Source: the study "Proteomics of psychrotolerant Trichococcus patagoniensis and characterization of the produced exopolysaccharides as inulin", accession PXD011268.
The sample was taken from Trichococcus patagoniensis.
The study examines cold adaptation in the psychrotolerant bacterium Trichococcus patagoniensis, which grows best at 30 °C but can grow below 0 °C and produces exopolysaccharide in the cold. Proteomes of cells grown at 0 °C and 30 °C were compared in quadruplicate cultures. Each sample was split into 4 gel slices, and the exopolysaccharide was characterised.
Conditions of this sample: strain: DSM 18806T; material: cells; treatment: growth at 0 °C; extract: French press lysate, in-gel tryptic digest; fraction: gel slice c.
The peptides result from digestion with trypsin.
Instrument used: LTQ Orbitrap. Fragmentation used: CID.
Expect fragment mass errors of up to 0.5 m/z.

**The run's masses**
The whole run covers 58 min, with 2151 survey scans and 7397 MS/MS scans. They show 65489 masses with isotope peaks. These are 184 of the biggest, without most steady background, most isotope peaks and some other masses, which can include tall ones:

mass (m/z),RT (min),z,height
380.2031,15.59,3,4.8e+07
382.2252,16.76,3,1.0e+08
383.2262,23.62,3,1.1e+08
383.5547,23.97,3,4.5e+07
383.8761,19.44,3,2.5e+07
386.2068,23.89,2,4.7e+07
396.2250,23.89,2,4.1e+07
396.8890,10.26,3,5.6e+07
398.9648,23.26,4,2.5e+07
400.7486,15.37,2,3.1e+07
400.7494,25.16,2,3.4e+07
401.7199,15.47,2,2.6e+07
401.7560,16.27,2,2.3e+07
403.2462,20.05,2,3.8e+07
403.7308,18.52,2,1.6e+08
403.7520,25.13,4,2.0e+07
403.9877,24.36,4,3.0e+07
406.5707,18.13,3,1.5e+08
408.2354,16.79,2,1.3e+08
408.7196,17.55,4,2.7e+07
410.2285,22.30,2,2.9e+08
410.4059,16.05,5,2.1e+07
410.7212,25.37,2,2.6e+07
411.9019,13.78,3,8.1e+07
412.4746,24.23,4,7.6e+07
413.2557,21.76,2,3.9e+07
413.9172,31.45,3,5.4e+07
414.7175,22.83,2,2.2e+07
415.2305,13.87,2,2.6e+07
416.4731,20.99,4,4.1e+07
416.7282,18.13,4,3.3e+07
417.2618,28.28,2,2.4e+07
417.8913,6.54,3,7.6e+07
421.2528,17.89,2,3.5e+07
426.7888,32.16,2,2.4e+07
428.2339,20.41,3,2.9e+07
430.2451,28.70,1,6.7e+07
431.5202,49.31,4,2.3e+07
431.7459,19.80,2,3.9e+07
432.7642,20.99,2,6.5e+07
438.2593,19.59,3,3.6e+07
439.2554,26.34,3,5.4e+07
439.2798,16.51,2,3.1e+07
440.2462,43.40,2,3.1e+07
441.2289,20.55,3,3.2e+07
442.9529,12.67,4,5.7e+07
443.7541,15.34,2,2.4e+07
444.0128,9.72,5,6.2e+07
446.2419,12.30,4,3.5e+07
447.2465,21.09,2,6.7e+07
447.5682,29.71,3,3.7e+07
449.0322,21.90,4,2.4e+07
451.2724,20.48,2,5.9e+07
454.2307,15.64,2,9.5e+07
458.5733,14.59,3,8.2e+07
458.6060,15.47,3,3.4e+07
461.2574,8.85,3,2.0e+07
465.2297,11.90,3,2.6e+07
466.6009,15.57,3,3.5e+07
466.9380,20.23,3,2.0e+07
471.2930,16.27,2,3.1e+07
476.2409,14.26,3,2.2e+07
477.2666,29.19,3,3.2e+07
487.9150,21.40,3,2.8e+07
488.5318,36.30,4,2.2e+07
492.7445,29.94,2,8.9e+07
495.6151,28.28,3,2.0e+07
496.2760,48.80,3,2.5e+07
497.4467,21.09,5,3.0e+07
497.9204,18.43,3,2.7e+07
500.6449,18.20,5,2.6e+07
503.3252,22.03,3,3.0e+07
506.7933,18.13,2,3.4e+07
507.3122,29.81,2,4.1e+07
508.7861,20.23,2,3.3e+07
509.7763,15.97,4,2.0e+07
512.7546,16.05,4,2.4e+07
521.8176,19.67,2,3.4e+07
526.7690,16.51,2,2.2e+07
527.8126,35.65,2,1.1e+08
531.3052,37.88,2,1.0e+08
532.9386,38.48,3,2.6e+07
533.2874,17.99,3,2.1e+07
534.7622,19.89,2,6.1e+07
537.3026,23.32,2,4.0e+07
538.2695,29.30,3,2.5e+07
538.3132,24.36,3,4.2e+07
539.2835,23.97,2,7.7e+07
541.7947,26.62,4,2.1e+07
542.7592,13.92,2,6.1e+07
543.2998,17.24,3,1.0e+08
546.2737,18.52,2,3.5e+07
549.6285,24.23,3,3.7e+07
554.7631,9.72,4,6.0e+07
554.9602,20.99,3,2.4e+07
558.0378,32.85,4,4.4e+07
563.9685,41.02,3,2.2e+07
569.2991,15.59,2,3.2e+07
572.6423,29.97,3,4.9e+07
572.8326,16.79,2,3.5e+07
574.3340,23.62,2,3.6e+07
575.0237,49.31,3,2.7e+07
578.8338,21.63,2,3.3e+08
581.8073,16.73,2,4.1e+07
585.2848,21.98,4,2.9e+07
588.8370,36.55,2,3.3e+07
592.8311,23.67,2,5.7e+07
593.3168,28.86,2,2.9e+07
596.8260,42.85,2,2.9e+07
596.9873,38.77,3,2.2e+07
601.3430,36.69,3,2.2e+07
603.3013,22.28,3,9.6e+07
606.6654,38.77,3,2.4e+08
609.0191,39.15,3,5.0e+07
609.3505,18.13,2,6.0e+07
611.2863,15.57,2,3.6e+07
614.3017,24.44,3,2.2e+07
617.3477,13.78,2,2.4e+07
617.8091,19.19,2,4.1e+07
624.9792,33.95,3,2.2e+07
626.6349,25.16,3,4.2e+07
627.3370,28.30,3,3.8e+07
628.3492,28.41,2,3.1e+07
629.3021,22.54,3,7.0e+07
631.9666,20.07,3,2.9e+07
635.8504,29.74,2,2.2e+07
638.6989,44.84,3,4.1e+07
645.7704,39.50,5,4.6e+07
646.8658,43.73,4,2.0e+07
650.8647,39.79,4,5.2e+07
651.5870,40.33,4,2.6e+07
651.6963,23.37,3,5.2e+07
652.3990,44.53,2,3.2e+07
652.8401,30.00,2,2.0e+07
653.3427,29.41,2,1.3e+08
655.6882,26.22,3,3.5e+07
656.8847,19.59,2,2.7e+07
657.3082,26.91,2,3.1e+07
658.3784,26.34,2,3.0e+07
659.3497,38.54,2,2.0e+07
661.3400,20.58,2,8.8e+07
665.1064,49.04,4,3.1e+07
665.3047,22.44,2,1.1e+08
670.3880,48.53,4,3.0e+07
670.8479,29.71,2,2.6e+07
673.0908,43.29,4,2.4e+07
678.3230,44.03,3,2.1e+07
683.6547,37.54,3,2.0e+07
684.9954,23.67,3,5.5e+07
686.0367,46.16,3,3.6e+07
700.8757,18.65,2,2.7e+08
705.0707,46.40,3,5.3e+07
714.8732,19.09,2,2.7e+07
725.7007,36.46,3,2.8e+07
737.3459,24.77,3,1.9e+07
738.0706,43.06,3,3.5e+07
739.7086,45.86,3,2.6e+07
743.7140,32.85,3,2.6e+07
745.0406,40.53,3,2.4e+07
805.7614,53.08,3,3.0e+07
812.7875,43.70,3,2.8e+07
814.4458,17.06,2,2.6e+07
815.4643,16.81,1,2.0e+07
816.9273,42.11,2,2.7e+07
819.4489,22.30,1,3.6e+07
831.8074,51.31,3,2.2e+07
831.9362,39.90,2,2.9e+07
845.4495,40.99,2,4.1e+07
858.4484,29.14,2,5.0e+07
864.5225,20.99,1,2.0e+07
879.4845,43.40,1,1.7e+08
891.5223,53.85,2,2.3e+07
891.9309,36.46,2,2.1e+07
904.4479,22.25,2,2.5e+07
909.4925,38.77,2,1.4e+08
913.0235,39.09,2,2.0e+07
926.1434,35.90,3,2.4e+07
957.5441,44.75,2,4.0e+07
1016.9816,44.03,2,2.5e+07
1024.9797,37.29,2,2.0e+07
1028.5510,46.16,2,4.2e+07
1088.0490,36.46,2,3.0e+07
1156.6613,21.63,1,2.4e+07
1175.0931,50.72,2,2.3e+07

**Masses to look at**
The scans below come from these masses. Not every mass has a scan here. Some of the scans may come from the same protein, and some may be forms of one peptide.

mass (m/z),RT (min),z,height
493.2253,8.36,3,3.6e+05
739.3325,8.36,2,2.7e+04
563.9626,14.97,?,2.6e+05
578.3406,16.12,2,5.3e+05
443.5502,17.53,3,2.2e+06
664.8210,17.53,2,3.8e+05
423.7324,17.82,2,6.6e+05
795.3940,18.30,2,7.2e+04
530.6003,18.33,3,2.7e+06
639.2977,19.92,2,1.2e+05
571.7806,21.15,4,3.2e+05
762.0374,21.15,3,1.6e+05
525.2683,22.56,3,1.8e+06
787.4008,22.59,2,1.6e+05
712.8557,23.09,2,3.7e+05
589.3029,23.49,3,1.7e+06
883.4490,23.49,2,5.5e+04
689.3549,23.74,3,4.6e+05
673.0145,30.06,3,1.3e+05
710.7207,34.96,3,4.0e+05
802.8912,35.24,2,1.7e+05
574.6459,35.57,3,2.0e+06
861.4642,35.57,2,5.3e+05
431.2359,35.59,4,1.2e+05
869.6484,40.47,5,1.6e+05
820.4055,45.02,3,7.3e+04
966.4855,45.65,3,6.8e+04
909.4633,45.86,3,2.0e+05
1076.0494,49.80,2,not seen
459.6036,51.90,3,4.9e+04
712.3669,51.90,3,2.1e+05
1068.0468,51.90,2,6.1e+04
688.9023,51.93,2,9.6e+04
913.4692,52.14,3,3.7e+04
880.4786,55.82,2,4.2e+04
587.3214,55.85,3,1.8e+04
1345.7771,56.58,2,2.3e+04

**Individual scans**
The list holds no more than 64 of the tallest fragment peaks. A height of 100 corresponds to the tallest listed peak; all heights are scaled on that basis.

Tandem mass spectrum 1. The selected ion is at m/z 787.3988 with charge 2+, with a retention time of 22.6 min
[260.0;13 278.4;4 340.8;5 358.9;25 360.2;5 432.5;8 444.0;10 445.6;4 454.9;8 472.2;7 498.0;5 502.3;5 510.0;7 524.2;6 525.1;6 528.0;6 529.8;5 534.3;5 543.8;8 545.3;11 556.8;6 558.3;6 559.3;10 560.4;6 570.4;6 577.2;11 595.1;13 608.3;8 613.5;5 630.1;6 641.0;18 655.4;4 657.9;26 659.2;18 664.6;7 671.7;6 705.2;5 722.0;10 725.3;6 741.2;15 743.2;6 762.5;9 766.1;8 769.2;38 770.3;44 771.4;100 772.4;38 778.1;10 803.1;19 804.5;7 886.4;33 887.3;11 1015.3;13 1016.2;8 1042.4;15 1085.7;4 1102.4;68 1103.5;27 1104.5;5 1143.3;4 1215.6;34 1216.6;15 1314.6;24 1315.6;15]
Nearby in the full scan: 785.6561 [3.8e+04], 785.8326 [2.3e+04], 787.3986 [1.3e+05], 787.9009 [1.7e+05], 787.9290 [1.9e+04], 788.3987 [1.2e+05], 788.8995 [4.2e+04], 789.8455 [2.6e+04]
Peptide matches:
#1 MQVLSEDPEIKER (0.99)
Source protein: G3E family GTPase (C8U37_10210, A0A2T5IQ05)
Marked peaks: 260.0 is b2, 358.9 is b3, 444.0 is a4 or y7++, 472.2 is b4, 545.3 is y4, 559.3 is b5, 608.3 is y10++, 657.9 is y11++, 722.0 is y12++, 771.4 is y6, 772.4 is y6 iso1, 778.1 is parent-H2O++, 803.1 is b7, 886.4 is y7, 887.3 is y7 iso1, 1015.3 is y8, 1016.2 is y8 iso1, 1102.4 is y9, 1103.5 is y9 iso1, 1215.6 is y10, 1216.6 is y10 iso1, 1314.6 is y11, 1315.6 is y11 iso1

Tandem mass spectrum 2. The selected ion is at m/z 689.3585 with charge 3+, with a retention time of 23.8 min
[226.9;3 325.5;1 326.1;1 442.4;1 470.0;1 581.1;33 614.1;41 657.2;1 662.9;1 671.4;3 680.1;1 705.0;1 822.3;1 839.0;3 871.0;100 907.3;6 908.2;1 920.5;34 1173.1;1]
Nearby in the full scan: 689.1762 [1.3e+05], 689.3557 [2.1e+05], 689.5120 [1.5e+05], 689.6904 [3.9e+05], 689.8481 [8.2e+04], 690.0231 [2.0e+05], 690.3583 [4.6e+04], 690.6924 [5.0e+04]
Peptide matches:
#1 LIVPAM[Oxidation]NQHM[Oxidation]LENPATVR (0.60)
Source protein: Coenzyme A biosynthesis bifunctional protein CoaBC (coaBC, A0A2T5IL40), if the peptide is right
Marked peaks: 226.9 is b2, 326.1 is b3, 581.1 is y15+++, 614.1 is y16+++, 657.2 is y6, 871.0 is y15++, 920.5 is y16++

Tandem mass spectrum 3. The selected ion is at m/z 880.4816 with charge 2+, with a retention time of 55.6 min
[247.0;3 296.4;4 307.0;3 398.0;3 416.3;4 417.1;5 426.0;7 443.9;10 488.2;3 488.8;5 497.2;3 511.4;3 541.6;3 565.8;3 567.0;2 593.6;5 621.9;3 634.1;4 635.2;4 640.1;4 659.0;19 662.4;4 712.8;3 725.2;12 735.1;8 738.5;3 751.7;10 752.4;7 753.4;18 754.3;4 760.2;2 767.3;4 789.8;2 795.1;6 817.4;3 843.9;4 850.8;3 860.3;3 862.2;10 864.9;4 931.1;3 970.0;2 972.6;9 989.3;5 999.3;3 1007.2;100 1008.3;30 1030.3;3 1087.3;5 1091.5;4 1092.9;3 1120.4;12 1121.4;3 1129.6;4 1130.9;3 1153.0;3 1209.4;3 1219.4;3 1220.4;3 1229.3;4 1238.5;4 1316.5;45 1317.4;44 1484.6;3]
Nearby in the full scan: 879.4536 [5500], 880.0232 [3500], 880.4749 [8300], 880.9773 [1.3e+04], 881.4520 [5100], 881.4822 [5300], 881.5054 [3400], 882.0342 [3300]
Peptide matches:
#1 LGSWPVLPIFQVM[Oxidation]EK (0.99)
Source protein: Phosphoribosylformylglycinamidine cyclo-ligase (purM, A0A2T5IIF6)
Marked peaks: 426.0 is b4-H2O, 443.9 is b4, 640.1 is b6, 659.0 is y11++, 725.2 is a7, 735.1 is b7-H2O, 751.7 is y12++, 753.4 is b7, 754.3 is b7 iso1, 989.3 is y8-H2O, 1007.2 is y8, 1008.3 is y8 iso1, 1120.4 is y9, 1121.4 is y9 iso1, 1219.4 is y10, 1238.5 is b11, 1316.5 is y11, 1317.4 is y11 iso1

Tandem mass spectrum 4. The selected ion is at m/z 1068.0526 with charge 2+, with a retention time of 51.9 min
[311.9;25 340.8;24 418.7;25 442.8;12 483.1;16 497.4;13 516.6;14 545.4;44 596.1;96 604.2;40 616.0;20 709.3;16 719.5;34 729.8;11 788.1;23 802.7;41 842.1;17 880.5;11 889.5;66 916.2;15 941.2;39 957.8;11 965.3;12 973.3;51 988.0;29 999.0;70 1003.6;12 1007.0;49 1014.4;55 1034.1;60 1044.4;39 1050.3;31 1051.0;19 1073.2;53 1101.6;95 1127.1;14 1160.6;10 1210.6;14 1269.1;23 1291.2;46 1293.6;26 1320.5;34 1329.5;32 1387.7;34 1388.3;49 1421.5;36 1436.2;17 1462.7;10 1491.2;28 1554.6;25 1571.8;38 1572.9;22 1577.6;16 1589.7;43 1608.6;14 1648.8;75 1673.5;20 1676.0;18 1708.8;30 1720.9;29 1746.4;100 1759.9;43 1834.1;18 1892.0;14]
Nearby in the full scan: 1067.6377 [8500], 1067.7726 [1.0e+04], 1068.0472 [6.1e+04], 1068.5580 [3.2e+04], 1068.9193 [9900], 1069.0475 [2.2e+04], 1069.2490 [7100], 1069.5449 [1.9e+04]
Peptide matches:
#1 MANGIADDFVSTALLATTAPR (0.99)
Source protein: Coenzyme A biosynthesis bifunctional protein CoaBC (coaBC, A0A2T5IL40)
Marked peaks: 545.4 is y5, 616.0 is y6, 788.1 is b8, 842.1 is y8, 1014.4 is y10, 1101.6 is y11, 1293.6 is b13, 1462.7 is y14, 1577.6 is y15, 1648.8 is y16

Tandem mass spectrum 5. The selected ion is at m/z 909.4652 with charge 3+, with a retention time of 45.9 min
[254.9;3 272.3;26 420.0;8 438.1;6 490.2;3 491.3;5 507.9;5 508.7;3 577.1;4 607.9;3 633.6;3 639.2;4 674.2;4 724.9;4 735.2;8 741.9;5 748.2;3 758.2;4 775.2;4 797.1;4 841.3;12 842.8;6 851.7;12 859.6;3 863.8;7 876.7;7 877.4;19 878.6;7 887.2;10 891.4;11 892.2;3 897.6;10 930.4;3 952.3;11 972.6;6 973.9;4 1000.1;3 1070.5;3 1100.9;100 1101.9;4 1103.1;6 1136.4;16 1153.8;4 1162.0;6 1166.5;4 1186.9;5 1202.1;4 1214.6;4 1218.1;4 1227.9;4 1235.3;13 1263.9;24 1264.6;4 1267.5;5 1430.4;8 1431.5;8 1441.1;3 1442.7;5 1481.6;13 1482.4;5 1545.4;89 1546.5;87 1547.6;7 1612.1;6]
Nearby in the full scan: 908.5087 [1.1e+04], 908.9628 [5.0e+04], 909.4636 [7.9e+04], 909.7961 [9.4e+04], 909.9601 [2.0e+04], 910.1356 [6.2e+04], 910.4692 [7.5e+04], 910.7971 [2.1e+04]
Peptide matches:
#1 QAGPTAPSQGLYLVEVYYDEEKLR (0.90)
Source protein: tRNA pseudouridine synthase A (truA, A0A2T5IHE4)
Marked peaks: 438.1 is b5-NH3, 607.9 is y9++, 877.4 is b10-H2O, 952.3 is y7, 1100.9 is y18++, 1136.4 is y19++, 1214.6 is y9, 1235.3 is y21++, 1263.9 is y22++, 1442.7 is y11

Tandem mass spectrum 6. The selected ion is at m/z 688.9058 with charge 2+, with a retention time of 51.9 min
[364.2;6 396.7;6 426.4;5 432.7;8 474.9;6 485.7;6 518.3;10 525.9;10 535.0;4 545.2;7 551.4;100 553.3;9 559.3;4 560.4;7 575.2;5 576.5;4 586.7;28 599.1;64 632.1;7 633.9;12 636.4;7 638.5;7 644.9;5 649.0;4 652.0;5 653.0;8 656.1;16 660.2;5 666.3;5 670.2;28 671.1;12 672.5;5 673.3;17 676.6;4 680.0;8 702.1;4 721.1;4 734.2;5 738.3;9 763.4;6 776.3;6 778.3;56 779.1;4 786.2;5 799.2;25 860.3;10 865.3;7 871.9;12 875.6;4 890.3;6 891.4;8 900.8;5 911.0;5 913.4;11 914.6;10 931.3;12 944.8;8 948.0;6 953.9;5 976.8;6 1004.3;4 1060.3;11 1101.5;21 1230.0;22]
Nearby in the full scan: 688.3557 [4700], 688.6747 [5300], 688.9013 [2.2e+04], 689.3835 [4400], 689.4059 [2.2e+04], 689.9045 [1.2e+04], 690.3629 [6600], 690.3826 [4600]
Peptide matches:
#1 GFAPLIGSFVAGIK (0.99)
Source protein: Virulence factor (C8U37_12015, A0A2T5ID88)
Marked peaks: 551.4 is y11++, 586.7 is y12++, 599.1 is b6, 633.9 is y6, 656.1 is b7, 660.2 is y13++, 721.1 is y7, 778.3 is y8, 890.3 is b9, 891.4 is y9, 1004.3 is y10, 1060.3 is b11, 1101.5 is y11

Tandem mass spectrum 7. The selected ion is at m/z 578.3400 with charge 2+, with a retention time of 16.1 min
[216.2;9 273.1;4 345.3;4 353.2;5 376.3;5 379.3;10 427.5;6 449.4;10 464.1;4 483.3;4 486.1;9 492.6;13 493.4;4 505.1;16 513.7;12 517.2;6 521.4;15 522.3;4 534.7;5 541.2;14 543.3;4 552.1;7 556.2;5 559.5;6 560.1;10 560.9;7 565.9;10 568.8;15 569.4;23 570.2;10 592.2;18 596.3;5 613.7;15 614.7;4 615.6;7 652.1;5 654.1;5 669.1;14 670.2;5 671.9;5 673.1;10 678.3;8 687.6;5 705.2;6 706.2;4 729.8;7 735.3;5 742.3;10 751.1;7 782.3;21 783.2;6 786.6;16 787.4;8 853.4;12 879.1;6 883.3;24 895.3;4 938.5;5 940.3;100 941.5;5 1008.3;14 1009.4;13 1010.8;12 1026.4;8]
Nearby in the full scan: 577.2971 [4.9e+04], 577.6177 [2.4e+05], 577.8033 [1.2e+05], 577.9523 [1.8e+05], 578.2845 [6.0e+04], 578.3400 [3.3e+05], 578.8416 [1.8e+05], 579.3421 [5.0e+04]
Peptide matches:
#1 SKGPIINEVAK (0.99)
Source protein: Phosphoesterase RecJ-like protein (C8U37_1331, A0A2T5I800)
Marked peaks: 273.1 is b3, 353.2 is b4-NH3, 483.3 is b5, 505.1 is b10++, 534.7 is y10++, 560.1 is y5, 569.4 is parent-H2O++, 596.3 is b6, 673.1 is y6, 883.3 is y8, 938.5 is b9, 940.3 is y9

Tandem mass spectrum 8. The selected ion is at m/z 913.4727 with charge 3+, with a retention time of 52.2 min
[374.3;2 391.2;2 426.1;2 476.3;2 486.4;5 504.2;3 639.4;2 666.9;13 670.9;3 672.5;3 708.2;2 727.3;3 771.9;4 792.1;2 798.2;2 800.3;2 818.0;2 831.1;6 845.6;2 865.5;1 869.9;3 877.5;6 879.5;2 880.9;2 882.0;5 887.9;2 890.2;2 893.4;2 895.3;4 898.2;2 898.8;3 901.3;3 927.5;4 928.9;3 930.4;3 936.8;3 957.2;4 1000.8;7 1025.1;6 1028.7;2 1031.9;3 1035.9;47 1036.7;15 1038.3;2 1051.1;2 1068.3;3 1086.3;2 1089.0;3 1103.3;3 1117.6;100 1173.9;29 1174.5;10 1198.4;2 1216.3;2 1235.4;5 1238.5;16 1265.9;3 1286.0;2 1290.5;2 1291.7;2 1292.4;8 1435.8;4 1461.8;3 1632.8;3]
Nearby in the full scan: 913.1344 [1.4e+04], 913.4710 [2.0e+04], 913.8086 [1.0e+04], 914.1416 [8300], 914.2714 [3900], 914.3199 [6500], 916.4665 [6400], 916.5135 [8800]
Peptide matches:
#1 FNEIYPNIEVELIEESSKVVEEK via the M+1 peak (0.90)
Source protein: DNA-binding transcriptional LysR family regulator (C8U37_11036, A0A2T5IJV3)
Marked peaks: 391.2 is b3, 666.9 is b5, 930.4 is y16++, 1035.9 is y18++, 1068.3 is b18++, 1117.6 is y19++ or b19++, 1173.9 is y20++, 1238.5 is y21++, 1461.8 is b12

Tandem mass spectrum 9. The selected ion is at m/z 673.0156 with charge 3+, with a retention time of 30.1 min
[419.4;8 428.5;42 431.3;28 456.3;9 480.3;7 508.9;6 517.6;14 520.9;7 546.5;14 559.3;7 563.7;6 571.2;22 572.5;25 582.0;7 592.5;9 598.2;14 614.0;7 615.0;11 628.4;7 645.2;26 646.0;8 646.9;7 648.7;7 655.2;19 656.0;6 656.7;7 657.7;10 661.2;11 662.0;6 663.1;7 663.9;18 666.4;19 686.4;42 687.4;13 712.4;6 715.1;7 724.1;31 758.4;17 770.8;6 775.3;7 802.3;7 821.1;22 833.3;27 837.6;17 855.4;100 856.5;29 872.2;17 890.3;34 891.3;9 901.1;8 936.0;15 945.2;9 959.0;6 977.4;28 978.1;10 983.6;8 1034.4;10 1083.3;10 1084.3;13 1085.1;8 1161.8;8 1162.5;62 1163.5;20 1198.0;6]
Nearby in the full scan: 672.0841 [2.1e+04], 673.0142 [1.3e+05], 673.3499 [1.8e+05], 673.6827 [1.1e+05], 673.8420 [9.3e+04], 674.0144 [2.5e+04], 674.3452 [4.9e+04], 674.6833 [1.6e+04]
Peptide matches:
#1 RIWDDFGSGQPIVDRQK (0.99)
Source protein: G3E family GTPase (C8U37_10210, A0A2T5IQ05)
Marked peaks: 428.5 is y7++ or a3, 431.3 is y3, 456.3 is b3, 480.3 is b8-H2O++, 517.6 is b9++, 520.9 is y9++, 546.5 is y4, 571.2 is b4, 628.4 is y5-NH3, 645.2 is y5, 646.0 is y5 iso1, 666.4 is y12++, 686.4 is b5, 687.4 is b5 iso1, 724.1 is y13++, 758.4 is y6, 833.3 is b6, 855.4 is y7, 856.5 is y7 iso1, 872.2 is b15++, 890.3 is b7, 891.3 is b7 iso1, 936.0 is b16++, 977.4 is b8, 983.6 is y8, 1034.4 is b9, 1162.5 is b10, 1163.5 is b10 iso1

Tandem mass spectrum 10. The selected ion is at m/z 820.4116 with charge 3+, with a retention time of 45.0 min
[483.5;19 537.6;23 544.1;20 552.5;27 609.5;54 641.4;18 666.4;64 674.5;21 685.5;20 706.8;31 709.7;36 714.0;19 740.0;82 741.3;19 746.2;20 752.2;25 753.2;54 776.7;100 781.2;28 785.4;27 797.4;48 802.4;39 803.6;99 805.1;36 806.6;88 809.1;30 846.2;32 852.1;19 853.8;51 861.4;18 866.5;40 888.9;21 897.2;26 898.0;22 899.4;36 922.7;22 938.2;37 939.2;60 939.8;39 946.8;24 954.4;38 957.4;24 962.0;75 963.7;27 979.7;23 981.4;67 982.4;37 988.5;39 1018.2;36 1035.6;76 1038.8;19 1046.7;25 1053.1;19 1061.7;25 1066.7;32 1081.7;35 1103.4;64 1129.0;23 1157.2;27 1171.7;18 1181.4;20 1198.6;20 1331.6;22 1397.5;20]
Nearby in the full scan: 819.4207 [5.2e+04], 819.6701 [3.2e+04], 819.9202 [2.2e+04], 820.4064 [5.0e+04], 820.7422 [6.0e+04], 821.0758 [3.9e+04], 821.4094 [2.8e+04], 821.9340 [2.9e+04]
Peptide matches:
#1 RPGVFGEVGGFGGNFDLSELNYK (0.99)
Source protein: Phosphoribosylformylglycinamidine cyclo-ligase (purM, A0A2T5IIF6)
Marked peaks: 552.5 is b11++, 609.5 is b13++, 641.4 is y11-H2O++, 666.4 is y5 or b14++, 740.0 is b15++, 752.2 is y13++, 753.2 is y6, 781.2 is y14++, 797.4 is b16++, 853.8 is b17++, 866.5 is y7, 899.4 is b9, 962.0 is b19++, 981.4 is y8, 982.4 is y8 iso1, 1103.4 is y21++ or b11, 1157.2 is b22++, 1331.6 is b14

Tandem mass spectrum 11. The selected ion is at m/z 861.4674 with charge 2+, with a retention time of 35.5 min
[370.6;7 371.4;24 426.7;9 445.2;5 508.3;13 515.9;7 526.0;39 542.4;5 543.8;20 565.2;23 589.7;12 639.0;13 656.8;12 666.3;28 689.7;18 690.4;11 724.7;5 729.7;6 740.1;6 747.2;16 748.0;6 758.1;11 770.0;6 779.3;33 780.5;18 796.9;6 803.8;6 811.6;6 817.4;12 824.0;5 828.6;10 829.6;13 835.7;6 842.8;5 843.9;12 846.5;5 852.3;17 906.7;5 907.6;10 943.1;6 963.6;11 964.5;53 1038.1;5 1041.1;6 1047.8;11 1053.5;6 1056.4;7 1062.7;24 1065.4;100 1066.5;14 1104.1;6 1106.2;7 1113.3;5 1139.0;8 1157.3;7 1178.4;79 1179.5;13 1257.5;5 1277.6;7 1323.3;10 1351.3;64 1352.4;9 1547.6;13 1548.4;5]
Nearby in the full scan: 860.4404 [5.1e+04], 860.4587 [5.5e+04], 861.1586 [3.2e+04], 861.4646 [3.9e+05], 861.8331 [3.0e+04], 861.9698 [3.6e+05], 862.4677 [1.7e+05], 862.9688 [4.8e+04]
Peptide matches:
#1 DIDTVITGQITGHPVR (0.99)
Source protein: Probable nitronate monooxygenase (C8U37_10977, A0A2T5IKH5)
Marked peaks: 508.3 is y4, 526.0 is b5-H2O, 565.2 is y5, 589.7 is y11++, 639.0 is b6-H2O or y12++, 666.3 is y6, 689.7 is y13++, 740.1 is b7-H2O, 747.2 is y14++, 758.1 is b7, 779.3 is y7, 803.8 is y15++, 852.3 is parent-H2O++, 907.6 is y8, 964.5 is y9, 1056.4 is b10, 1065.4 is y10, 1066.5 is y10 iso1, 1157.3 is b11, 1178.4 is y11, 1179.5 is y11 iso1, 1277.6 is y12, 1351.3 is b13, 1352.4 is b13 iso1, 1547.6 is b15, 1548.4 is b15 iso1

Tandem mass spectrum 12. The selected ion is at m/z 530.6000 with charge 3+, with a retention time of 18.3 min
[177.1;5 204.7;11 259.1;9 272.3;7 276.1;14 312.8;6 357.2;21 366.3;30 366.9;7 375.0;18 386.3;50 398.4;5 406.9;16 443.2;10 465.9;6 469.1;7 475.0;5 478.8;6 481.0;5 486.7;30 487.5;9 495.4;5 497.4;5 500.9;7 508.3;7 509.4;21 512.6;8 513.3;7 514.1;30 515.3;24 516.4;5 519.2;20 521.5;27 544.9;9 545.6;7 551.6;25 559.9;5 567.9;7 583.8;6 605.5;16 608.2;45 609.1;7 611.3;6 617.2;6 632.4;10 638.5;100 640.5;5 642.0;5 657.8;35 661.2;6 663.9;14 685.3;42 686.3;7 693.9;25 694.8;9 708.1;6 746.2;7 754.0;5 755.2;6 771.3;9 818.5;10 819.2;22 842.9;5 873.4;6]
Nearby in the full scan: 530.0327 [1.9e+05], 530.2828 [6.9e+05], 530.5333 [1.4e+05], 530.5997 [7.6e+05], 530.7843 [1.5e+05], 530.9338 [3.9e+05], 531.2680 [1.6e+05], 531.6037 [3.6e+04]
Relative to scan 1, this peptide measures about 16.00 Da heavier. Recurring here: scan 1's y6, y10++ and y11++. Moved by the same mass: scan 1's b2 to 276.1, b3 to 375.0, b7 to 819.2.
Peptide matches:
#1 M[Oxidation]QVLSEDPEIKER (0.99)
Source protein: G3E family GTPase (C8U37_10210, A0A2T5IQ05)
Marked peaks: 259.1 is b2-NH3, 276.1 is b2, 375.0 is b3, 386.3 is y6++, 508.3 is y8++, 514.1 is b9-H2O++, 551.6 is y9++, 608.2 is y10++, 657.8 is y11++, 771.3 is y6, 819.2 is b7

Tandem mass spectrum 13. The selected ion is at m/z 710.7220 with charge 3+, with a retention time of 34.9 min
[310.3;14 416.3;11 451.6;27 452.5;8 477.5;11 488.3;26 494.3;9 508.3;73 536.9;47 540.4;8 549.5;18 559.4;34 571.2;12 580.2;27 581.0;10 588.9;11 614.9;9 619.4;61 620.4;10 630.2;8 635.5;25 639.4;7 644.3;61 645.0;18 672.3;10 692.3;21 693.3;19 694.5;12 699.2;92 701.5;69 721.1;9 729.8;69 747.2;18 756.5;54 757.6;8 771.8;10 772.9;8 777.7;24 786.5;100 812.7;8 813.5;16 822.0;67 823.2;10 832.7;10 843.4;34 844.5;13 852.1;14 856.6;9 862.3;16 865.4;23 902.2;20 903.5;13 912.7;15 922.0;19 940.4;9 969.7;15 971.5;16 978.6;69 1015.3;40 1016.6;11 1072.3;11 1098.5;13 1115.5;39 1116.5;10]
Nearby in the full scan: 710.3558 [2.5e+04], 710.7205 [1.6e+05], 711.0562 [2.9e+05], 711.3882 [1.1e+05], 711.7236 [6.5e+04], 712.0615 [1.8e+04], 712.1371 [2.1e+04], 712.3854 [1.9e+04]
Peptide matches:
#1 HLRPDPDALGSQNGLASLIR (0.99)
Source protein: Phosphoesterase RecJ-like protein (C8U37_1331, A0A2T5I800)
Marked peaks: 310.3 is b5++, 416.3 is b7++, 451.6 is b8++, 488.3 is y4, 508.3 is b9++, 536.9 is b10++, 559.4 is y5, 580.2 is b11++, 614.9 is y12++, 619.4 is b5, 620.4 is b5 iso1, 635.5 is b12-H2O++, 644.3 is b12++, 672.3 is y6, 701.5 is b13++, 729.8 is b14++, 756.5 is y15++, 786.5 is b15++, 812.7 is b16-H2O++, 822.0 is b16++, 843.4 is y8, 844.5 is y8 iso1, 856.6 is b17-H2O++, 862.3 is y17++, 865.4 is b17++, 902.2 is b8, 922.0 is b18++, 940.4 is y18++, 969.7 is b19-H2O++, 971.5 is y9, 978.6 is b19++, 1015.3 is b9, 1115.5 is y11, 1116.5 is y11 iso1

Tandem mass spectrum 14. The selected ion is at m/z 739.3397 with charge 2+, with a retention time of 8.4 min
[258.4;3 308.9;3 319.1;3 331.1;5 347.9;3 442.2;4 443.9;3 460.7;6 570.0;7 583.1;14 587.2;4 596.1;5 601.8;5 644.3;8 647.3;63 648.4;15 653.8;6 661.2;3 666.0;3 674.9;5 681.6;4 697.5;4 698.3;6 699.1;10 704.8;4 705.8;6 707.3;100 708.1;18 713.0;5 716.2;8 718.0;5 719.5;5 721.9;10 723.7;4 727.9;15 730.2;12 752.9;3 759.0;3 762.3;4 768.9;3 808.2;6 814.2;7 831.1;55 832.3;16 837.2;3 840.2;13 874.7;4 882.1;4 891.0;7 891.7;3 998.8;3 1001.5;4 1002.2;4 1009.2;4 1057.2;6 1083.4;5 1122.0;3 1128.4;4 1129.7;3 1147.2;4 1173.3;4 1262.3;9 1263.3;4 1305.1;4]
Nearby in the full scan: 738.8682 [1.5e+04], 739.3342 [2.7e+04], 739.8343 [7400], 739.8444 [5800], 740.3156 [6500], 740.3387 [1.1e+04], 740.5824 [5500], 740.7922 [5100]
Peptide matches:
#1 SKDQQEDPEVM[Oxidation]R (0.99)
Source protein: 7, 8-dihydropterin-6-yl-methyl-4-(Beta-D-ribofuranosyl)aminobenzene 5'-phosphate synthase (C8U37_10847, A0A2T5IL12)
Marked peaks: 331.1 is b3, 570.0 is b5-NH3, 587.2 is b5, 647.3 is y5, 648.4 is y5 iso1, 699.1 is b6-NH3, 716.2 is b6, 730.2 is parent-H2O++, 814.2 is b7-NH3, 831.1 is b7, 832.3 is b7 iso1, 1002.2 is y8-NH3, 1057.2 is b9, 1147.2 is y9, 1262.3 is y10, 1263.3 is y10 iso1

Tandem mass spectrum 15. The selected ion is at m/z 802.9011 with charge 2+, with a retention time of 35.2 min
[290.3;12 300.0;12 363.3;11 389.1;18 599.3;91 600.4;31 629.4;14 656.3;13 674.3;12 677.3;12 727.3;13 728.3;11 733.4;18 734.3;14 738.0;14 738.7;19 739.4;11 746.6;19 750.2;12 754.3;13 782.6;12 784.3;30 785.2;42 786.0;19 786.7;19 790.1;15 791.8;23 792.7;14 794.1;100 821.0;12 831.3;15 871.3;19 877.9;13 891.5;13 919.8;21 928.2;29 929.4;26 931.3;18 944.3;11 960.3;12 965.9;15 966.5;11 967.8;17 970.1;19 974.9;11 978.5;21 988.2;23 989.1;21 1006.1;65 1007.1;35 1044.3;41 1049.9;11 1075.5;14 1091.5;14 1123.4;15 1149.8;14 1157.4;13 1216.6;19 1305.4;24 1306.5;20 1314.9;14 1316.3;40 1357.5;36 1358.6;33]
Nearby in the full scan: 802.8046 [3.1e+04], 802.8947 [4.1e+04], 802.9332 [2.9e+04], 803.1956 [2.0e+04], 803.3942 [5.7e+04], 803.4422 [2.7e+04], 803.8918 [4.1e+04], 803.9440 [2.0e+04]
Peptide matches:
#1 IWDDFGSGQPIVDR (0.90)
Source protein: G3E family GTPase (C8U37_10210, A0A2T5IQ05)
Marked peaks: 300.0 is b2, 389.1 is y3, 599.3 is y5, 600.4 is y5 iso1, 727.3 is y6, 784.3 is y7, 794.1 is parent-H2O++, 871.3 is y8, 928.2 is y9, 1075.5 is y10, 1305.4 is y12, 1306.5 is y12 iso1

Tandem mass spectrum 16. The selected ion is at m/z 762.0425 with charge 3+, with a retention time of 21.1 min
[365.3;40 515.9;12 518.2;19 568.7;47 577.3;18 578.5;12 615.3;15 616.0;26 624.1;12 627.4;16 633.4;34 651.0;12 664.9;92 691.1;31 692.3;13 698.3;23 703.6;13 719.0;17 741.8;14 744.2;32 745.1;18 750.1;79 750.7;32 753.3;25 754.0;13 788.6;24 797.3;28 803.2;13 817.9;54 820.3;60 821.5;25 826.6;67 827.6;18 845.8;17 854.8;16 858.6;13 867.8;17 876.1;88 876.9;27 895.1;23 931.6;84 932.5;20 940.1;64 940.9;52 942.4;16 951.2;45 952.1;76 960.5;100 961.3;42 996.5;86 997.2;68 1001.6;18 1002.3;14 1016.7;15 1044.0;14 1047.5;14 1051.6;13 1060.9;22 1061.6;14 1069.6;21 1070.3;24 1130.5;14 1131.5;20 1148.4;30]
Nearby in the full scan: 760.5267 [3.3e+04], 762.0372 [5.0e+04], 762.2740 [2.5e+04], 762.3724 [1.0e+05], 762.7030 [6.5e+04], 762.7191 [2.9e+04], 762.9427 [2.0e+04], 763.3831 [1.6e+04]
Peptide matches:
#1 EYLQVEKEETSKENPDFAK (0.99)
Source protein: Probable nitronate monooxygenase (C8U37_10977, A0A2T5IKH5)
Marked peaks: 365.3 is y3, 518.2 is y9++, 568.7 is y10++, 577.3 is y5, 615.3 is b5-H2O, 633.4 is y11++ or b5, 664.9 is y17+++, 691.1 is y6, 692.3 is y6 iso1, 744.2 is b6-H2O, 745.1 is b6-H2O iso1, 797.3 is b13++, 803.2 is y7-NH3, 820.3 is y7, 821.5 is y7 iso1, 826.6 is y14++, 854.8 is b14++, 876.1 is y15++, 940.1 is y16++, 960.5 is b16++, 996.5 is y17++, 1148.4 is b9

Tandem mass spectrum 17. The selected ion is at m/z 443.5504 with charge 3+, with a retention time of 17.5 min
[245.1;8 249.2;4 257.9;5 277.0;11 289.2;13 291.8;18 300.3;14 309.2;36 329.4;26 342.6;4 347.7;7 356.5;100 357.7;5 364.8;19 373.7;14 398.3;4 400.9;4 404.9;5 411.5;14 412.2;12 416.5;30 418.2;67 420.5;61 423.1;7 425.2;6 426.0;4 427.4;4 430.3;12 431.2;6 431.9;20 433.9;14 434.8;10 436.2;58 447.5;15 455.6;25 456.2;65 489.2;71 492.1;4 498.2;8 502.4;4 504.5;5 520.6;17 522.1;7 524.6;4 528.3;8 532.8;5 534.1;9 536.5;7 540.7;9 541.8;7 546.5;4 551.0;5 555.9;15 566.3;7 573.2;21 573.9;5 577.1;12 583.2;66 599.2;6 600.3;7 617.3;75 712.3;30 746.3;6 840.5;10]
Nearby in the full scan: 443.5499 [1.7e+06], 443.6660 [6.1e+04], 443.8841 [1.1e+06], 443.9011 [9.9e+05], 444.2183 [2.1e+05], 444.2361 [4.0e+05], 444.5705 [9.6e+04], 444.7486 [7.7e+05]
Peptide matches:
#1 HGLQFEQAENR (0.99)
Source protein: Ornithine carbamoyltransferase (C8U37_11383, A0A2T5IIQ2)
Marked peaks: 245.1 is y4++, 289.2 is y2, 300.3 is y5-H2O++, 309.2 is y5++, 356.5 is b6++, 364.8 is y6-H2O++, 373.7 is y6++, 412.2 is b7-NH3++ or b7-H2O++, 418.2 is y3, 420.5 is b7++, 436.2 is b4, 447.5 is y7++ or b8-H2O++, 456.2 is b8++, 489.2 is y4, 583.2 is b5, 600.3 is y5-NH3, 617.3 is y5, 712.3 is b6, 746.3 is y6, 840.5 is b7

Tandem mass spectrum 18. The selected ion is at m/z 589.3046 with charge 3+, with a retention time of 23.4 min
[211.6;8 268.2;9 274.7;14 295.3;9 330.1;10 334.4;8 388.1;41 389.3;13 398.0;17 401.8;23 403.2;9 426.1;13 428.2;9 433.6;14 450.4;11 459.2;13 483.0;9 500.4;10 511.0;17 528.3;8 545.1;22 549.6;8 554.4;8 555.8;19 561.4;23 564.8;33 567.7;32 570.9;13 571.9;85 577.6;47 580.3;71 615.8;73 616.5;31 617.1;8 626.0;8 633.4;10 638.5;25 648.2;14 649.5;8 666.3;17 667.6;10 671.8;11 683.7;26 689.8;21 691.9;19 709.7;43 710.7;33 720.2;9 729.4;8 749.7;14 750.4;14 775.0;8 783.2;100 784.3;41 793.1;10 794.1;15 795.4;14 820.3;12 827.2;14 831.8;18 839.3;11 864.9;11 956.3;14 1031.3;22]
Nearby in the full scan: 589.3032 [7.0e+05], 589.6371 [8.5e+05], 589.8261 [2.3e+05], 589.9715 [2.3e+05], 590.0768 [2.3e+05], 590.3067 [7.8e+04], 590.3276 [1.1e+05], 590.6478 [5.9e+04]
Peptide matches:
#1 ISFSTGDKLPM[Oxidation]NAAAAR (0.99)
Source protein: Phosphoesterase RecJ-like protein (C8U37_1331, A0A2T5I800)
Marked peaks: 330.1 is b3-H2O, 388.1 is y4, 389.3 is y4 iso1, 459.2 is y5, 615.8 is y12++, 666.3 is y13++, 689.8 is b13++, 709.7 is y14++, 720.2 is y7, 783.2 is y15++, 827.2 is y16++

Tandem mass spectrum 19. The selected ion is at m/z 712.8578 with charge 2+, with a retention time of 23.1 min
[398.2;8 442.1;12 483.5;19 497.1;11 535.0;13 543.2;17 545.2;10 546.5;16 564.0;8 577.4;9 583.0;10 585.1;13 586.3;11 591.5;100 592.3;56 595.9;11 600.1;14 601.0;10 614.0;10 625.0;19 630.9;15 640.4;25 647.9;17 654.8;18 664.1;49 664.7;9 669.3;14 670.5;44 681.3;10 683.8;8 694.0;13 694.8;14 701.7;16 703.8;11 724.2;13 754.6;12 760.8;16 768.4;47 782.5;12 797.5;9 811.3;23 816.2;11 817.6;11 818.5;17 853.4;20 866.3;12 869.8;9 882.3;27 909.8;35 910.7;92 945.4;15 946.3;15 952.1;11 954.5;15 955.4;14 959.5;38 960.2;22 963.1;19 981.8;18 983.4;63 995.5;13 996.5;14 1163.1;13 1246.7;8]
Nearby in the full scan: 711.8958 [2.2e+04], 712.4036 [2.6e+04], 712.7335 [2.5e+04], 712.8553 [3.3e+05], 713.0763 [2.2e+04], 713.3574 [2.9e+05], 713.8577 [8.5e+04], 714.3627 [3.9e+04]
Peptide matches:
#1 AGVDVTAGYETVSR (0.90)
Source protein: Phosphoribosylformylglycinamidine cyclo-ligase (purM, A0A2T5IIF6)
Marked peaks: 442.1 is b5, 543.2 is b6, 703.8 is parent-H2O++, 811.3 is y7, 816.2 is b9-H2O, 882.3 is y8, 945.4 is b10-H2O, 983.4 is y9

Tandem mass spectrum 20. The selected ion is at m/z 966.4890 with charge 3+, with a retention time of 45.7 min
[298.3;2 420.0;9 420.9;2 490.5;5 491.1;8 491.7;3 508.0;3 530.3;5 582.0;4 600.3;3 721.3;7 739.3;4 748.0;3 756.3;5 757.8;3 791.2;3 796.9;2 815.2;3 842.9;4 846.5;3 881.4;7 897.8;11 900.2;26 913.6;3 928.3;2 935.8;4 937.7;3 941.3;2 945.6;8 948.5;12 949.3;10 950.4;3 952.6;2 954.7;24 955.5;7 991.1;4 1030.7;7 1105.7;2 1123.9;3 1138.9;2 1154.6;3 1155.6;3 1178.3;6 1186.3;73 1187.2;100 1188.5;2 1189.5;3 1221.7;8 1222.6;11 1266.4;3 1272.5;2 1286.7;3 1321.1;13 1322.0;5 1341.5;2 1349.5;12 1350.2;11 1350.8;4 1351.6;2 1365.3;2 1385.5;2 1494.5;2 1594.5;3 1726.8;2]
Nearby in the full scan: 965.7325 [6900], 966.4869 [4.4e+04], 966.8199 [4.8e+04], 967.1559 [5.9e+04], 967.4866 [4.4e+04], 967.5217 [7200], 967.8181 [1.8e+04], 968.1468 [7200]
Compared with scan 5, this peptide measures about 171.07 Da heavier. Shifted by that mass, divided by the ion's charge: that scan's y18++ to 1186.3 (y20++ here), y21++ to 1321.1 (y23++ here), y22++ to 1349.5 (y24++ here).
Peptide matches:
#1 QAGPTAPSQGLYLVEVYYDEEKLRNG (0.90)
Source protein: tRNA pseudouridine synthase A (truA, A0A2T5IHE4)
Marked peaks: 420.0 is b9++, 748.0 is b15-H2O++, 897.8 is b24-H2O+++ or b24-NH3+++, 900.2 is y24+++, 945.6 is y15++, 1030.7 is y17++, 1154.6 is b12-NH3, 1186.3 is y20++, 1222.6 is y21++, 1286.7 is y10, 1321.1 is y23++, 1349.5 is y24++, 1726.8 is y14

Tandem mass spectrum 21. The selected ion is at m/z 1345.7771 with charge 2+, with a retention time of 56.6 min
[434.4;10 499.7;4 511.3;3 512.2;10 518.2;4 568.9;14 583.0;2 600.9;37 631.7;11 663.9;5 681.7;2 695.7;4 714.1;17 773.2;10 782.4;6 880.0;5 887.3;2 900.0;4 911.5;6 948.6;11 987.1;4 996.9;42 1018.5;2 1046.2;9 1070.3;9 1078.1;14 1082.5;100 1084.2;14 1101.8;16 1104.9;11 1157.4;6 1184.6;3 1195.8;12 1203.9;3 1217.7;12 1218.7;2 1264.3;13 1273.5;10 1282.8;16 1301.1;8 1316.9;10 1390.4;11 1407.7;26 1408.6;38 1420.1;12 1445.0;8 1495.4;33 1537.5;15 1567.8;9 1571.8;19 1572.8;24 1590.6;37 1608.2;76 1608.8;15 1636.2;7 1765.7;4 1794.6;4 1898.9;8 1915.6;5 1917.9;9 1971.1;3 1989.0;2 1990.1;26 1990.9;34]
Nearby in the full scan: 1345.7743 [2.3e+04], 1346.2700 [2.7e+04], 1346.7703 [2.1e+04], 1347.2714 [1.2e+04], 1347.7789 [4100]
Peptide matches:
#1 TTTIALVPQVVDAVSIPVIAAGGIGDGR (0.90)
Source protein: Probable nitronate monooxygenase (C8U37_10977, A0A2T5IKH5)
Marked peaks: 600.9 is b6, 773.2 is y9, 987.1 is y21-H2O++, 1082.5 is y12, 1101.8 is y23++, 1195.8 is y13, 1282.8 is y14, 1408.6 is b14, 1567.8 is y17, 1608.8 is b16, 1765.7 is y19, 1917.9 is b19, 1971.1 is b20-H2O, 1989.0 is b20, 1990.9 is y21

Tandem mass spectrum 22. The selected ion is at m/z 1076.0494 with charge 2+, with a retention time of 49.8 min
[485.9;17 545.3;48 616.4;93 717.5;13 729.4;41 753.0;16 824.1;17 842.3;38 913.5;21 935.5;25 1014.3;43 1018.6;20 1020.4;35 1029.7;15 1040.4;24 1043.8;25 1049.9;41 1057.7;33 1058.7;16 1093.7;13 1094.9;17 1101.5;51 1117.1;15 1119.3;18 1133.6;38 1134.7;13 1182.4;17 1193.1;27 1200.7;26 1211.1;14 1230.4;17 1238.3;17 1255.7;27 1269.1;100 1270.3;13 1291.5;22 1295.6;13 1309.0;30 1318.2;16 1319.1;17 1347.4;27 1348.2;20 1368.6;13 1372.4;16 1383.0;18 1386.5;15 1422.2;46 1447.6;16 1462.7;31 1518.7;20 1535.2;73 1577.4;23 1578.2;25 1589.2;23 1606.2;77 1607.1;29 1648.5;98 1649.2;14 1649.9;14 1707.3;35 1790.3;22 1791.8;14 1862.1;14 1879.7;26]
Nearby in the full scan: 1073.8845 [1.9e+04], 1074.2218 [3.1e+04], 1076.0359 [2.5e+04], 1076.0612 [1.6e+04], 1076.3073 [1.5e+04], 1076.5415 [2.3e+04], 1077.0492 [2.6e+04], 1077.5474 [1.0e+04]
Against scan 4, the neutral mass is about 15.99 Da heavier. Recurring here: scan 4's y5, y6, y8, y10, y11, y14 and y16.
Peptide matches:
#1 M[Oxidation]ANGIADDFVSTALLATTAPR (0.99)
Source protein: Coenzyme A biosynthesis bifunctional protein CoaBC (coaBC, A0A2T5IL40)
Marked peaks: 485.9 is b5-NH3, 545.3 is y5, 616.4 is y6, 729.4 is y7, 842.3 is y8, 913.5 is y9, 1014.3 is y10, 1101.5 is y11, 1119.3 is b11-H2O, 1200.7 is y12, 1238.3 is b12, 1291.5 is b13-H2O, 1347.4 is y13, 1462.7 is y14, 1518.7 is b15-NH3, 1648.5 is y16, 1791.8 is b18-NH3, 1879.7 is b19

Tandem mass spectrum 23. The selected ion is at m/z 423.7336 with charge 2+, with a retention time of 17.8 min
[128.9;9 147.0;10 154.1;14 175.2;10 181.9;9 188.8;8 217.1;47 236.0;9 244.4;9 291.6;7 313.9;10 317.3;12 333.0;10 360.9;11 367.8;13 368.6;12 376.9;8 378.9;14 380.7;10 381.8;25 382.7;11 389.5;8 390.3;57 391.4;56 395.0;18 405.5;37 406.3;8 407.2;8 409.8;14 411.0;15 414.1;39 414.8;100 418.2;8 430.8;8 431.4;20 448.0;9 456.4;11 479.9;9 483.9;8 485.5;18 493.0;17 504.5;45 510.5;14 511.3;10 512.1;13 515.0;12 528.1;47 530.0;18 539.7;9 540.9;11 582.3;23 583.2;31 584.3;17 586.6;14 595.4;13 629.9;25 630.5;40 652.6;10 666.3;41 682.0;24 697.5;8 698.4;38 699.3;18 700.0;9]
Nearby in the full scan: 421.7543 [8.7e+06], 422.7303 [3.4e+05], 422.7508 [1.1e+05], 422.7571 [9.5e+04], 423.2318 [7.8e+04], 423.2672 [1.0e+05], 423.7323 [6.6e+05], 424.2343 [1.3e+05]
Peptide matches:
#1 DTDVVGIK (0.90)
Source protein: Uncharacterized protein (C8U37_12048, A0A2T5IDB9)
Marked peaks: 147.0 is y1, 217.1 is b2, 317.3 is y3, 414.8 is parent-H2O++, 630.5 is y6

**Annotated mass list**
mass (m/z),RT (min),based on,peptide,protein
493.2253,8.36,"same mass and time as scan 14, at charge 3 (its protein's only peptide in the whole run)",SKDQQEDPEVM[Oxidation]R,"7, 8-dihydropterin-6-yl-methyl-4-(Beta-D-ribofuranosyl)aminobenzene 5'-phosphate synthase (A0A2T5IL12) (rests on one peptide)"
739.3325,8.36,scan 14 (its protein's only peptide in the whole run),SKDQQEDPEVM[Oxidation]R,"7, 8-dihydropterin-6-yl-methyl-4-(Beta-D-ribofuranosyl)aminobenzene 5'-phosphate synthase (A0A2T5IL12) (rests on one peptide)"
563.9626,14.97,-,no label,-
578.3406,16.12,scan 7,SKGPIINEVAK,Phosphoesterase RecJ-like protein (A0A2T5I800)
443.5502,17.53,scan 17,HGLQFEQAENR,Ornithine carbamoyltransferase (A0A2T5IIQ2)
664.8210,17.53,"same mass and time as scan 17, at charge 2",HGLQFEQAENR,Ornithine carbamoyltransferase (A0A2T5IIQ2)
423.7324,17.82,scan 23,DTDVVGIK,Uncharacterized protein (A0A2T5IDB9)
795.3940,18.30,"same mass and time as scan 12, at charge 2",M[Oxidation]QVLSEDPEIKER,G3E family GTPase (A0A2T5IQ05)
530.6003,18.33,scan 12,M[Oxidation]QVLSEDPEIKER,G3E family GTPase (A0A2T5IQ05)
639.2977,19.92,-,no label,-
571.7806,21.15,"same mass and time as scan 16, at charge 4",EYLQVEKEETSKENPDFAK,Probable nitronate monooxygenase (A0A2T5IKH5)
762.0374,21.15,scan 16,EYLQVEKEETSKENPDFAK,Probable nitronate monooxygenase (A0A2T5IKH5)
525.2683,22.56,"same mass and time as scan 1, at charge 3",MQVLSEDPEIKER,G3E family GTPase (A0A2T5IQ05)
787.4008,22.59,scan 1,MQVLSEDPEIKER,G3E family GTPase (A0A2T5IQ05)
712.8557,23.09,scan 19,AGVDVTAGYETVSR,purM
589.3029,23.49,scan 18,ISFSTGDKLPM[Oxidation]NAAAAR,Phosphoesterase RecJ-like protein (A0A2T5I800)
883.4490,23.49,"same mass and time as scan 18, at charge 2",ISFSTGDKLPM[Oxidation]NAAAAR,Phosphoesterase RecJ-like protein (A0A2T5I800)
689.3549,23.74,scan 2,LIVPAM[Oxidation]NQHM[Oxidation]LENPATVR (uncertain),"coaBC, if the peptide is right"
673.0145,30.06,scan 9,RIWDDFGSGQPIVDRQK,G3E family GTPase (A0A2T5IQ05)
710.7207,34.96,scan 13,HLRPDPDALGSQNGLASLIR,Phosphoesterase RecJ-like protein (A0A2T5I800)
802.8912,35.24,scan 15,IWDDFGSGQPIVDR,G3E family GTPase (A0A2T5IQ05)
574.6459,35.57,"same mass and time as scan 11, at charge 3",DIDTVITGQITGHPVR,Probable nitronate monooxygenase (A0A2T5IKH5)
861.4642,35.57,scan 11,DIDTVITGQITGHPVR,Probable nitronate monooxygenase (A0A2T5IKH5)
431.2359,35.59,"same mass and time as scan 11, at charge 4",DIDTVITGQITGHPVR,Probable nitronate monooxygenase (A0A2T5IKH5)
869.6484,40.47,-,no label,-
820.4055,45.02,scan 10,RPGVFGEVGGFGGNFDLSELNYK,purM
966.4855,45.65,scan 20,QAGPTAPSQGLYLVEVYYDEEKLRNG,truA
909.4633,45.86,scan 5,QAGPTAPSQGLYLVEVYYDEEKLR,truA
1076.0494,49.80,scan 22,M[Oxidation]ANGIADDFVSTALLATTAPR,coaBC
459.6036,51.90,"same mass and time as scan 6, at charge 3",GFAPLIGSFVAGIK,Virulence factor (A0A2T5ID88)
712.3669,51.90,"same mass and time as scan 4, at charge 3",MANGIADDFVSTALLATTAPR,coaBC
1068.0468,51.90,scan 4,MANGIADDFVSTALLATTAPR,coaBC
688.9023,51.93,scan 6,GFAPLIGSFVAGIK,Virulence factor (A0A2T5ID88)
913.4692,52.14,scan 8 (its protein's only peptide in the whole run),FNEIYPNIEVELIEESSKVVEEK via the M+1 peak,DNA-binding transcriptional LysR family regulator (A0A2T5IJV3) (rests on one peptide)
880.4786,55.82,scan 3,LGSWPVLPIFQVM[Oxidation]EK,purM
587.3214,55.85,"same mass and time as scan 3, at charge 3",LGSWPVLPIFQVM[Oxidation]EK,purM
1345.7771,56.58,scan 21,TTTIALVPQVVDAVSIPVIAAGGIGDGR,Probable nitronate monooxygenase (A0A2T5IKH5)

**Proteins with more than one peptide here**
- Scans 1, 9, 12 and 15: 3 peptides of G3E family GTPase (C8U37_10210, A0A2T5IQ05). These scans cover residues 140-156 and 331-343 of its 399 residues.
- Scans 3, 10 and 19: 3 peptides of Phosphoribosylformylglycinamidine cyclo-ligase (purM, A0A2T5IIF6). These scans cover residues 8-21, 31-53 and 271-285 of its 349 residues.
- Scans 5 and 20: 2 peptides of tRNA pseudouridine synthase A (truA, A0A2T5IHE4). These scans cover residues 232-257 of its 257 residues.
- Scans 7, 13 and 18: 3 peptides of Phosphoesterase RecJ-like protein (C8U37_1331, A0A2T5I800). These scans cover residues 24-43, 134-150 and 271-281 of its 320 residues.
- Scans 11, 16 and 21: 3 peptides of Probable nitronate monooxygenase (C8U37_10977, A0A2T5IKH5). These scans cover residues 148-175, 215-230 and 239-257 of its 319 residues.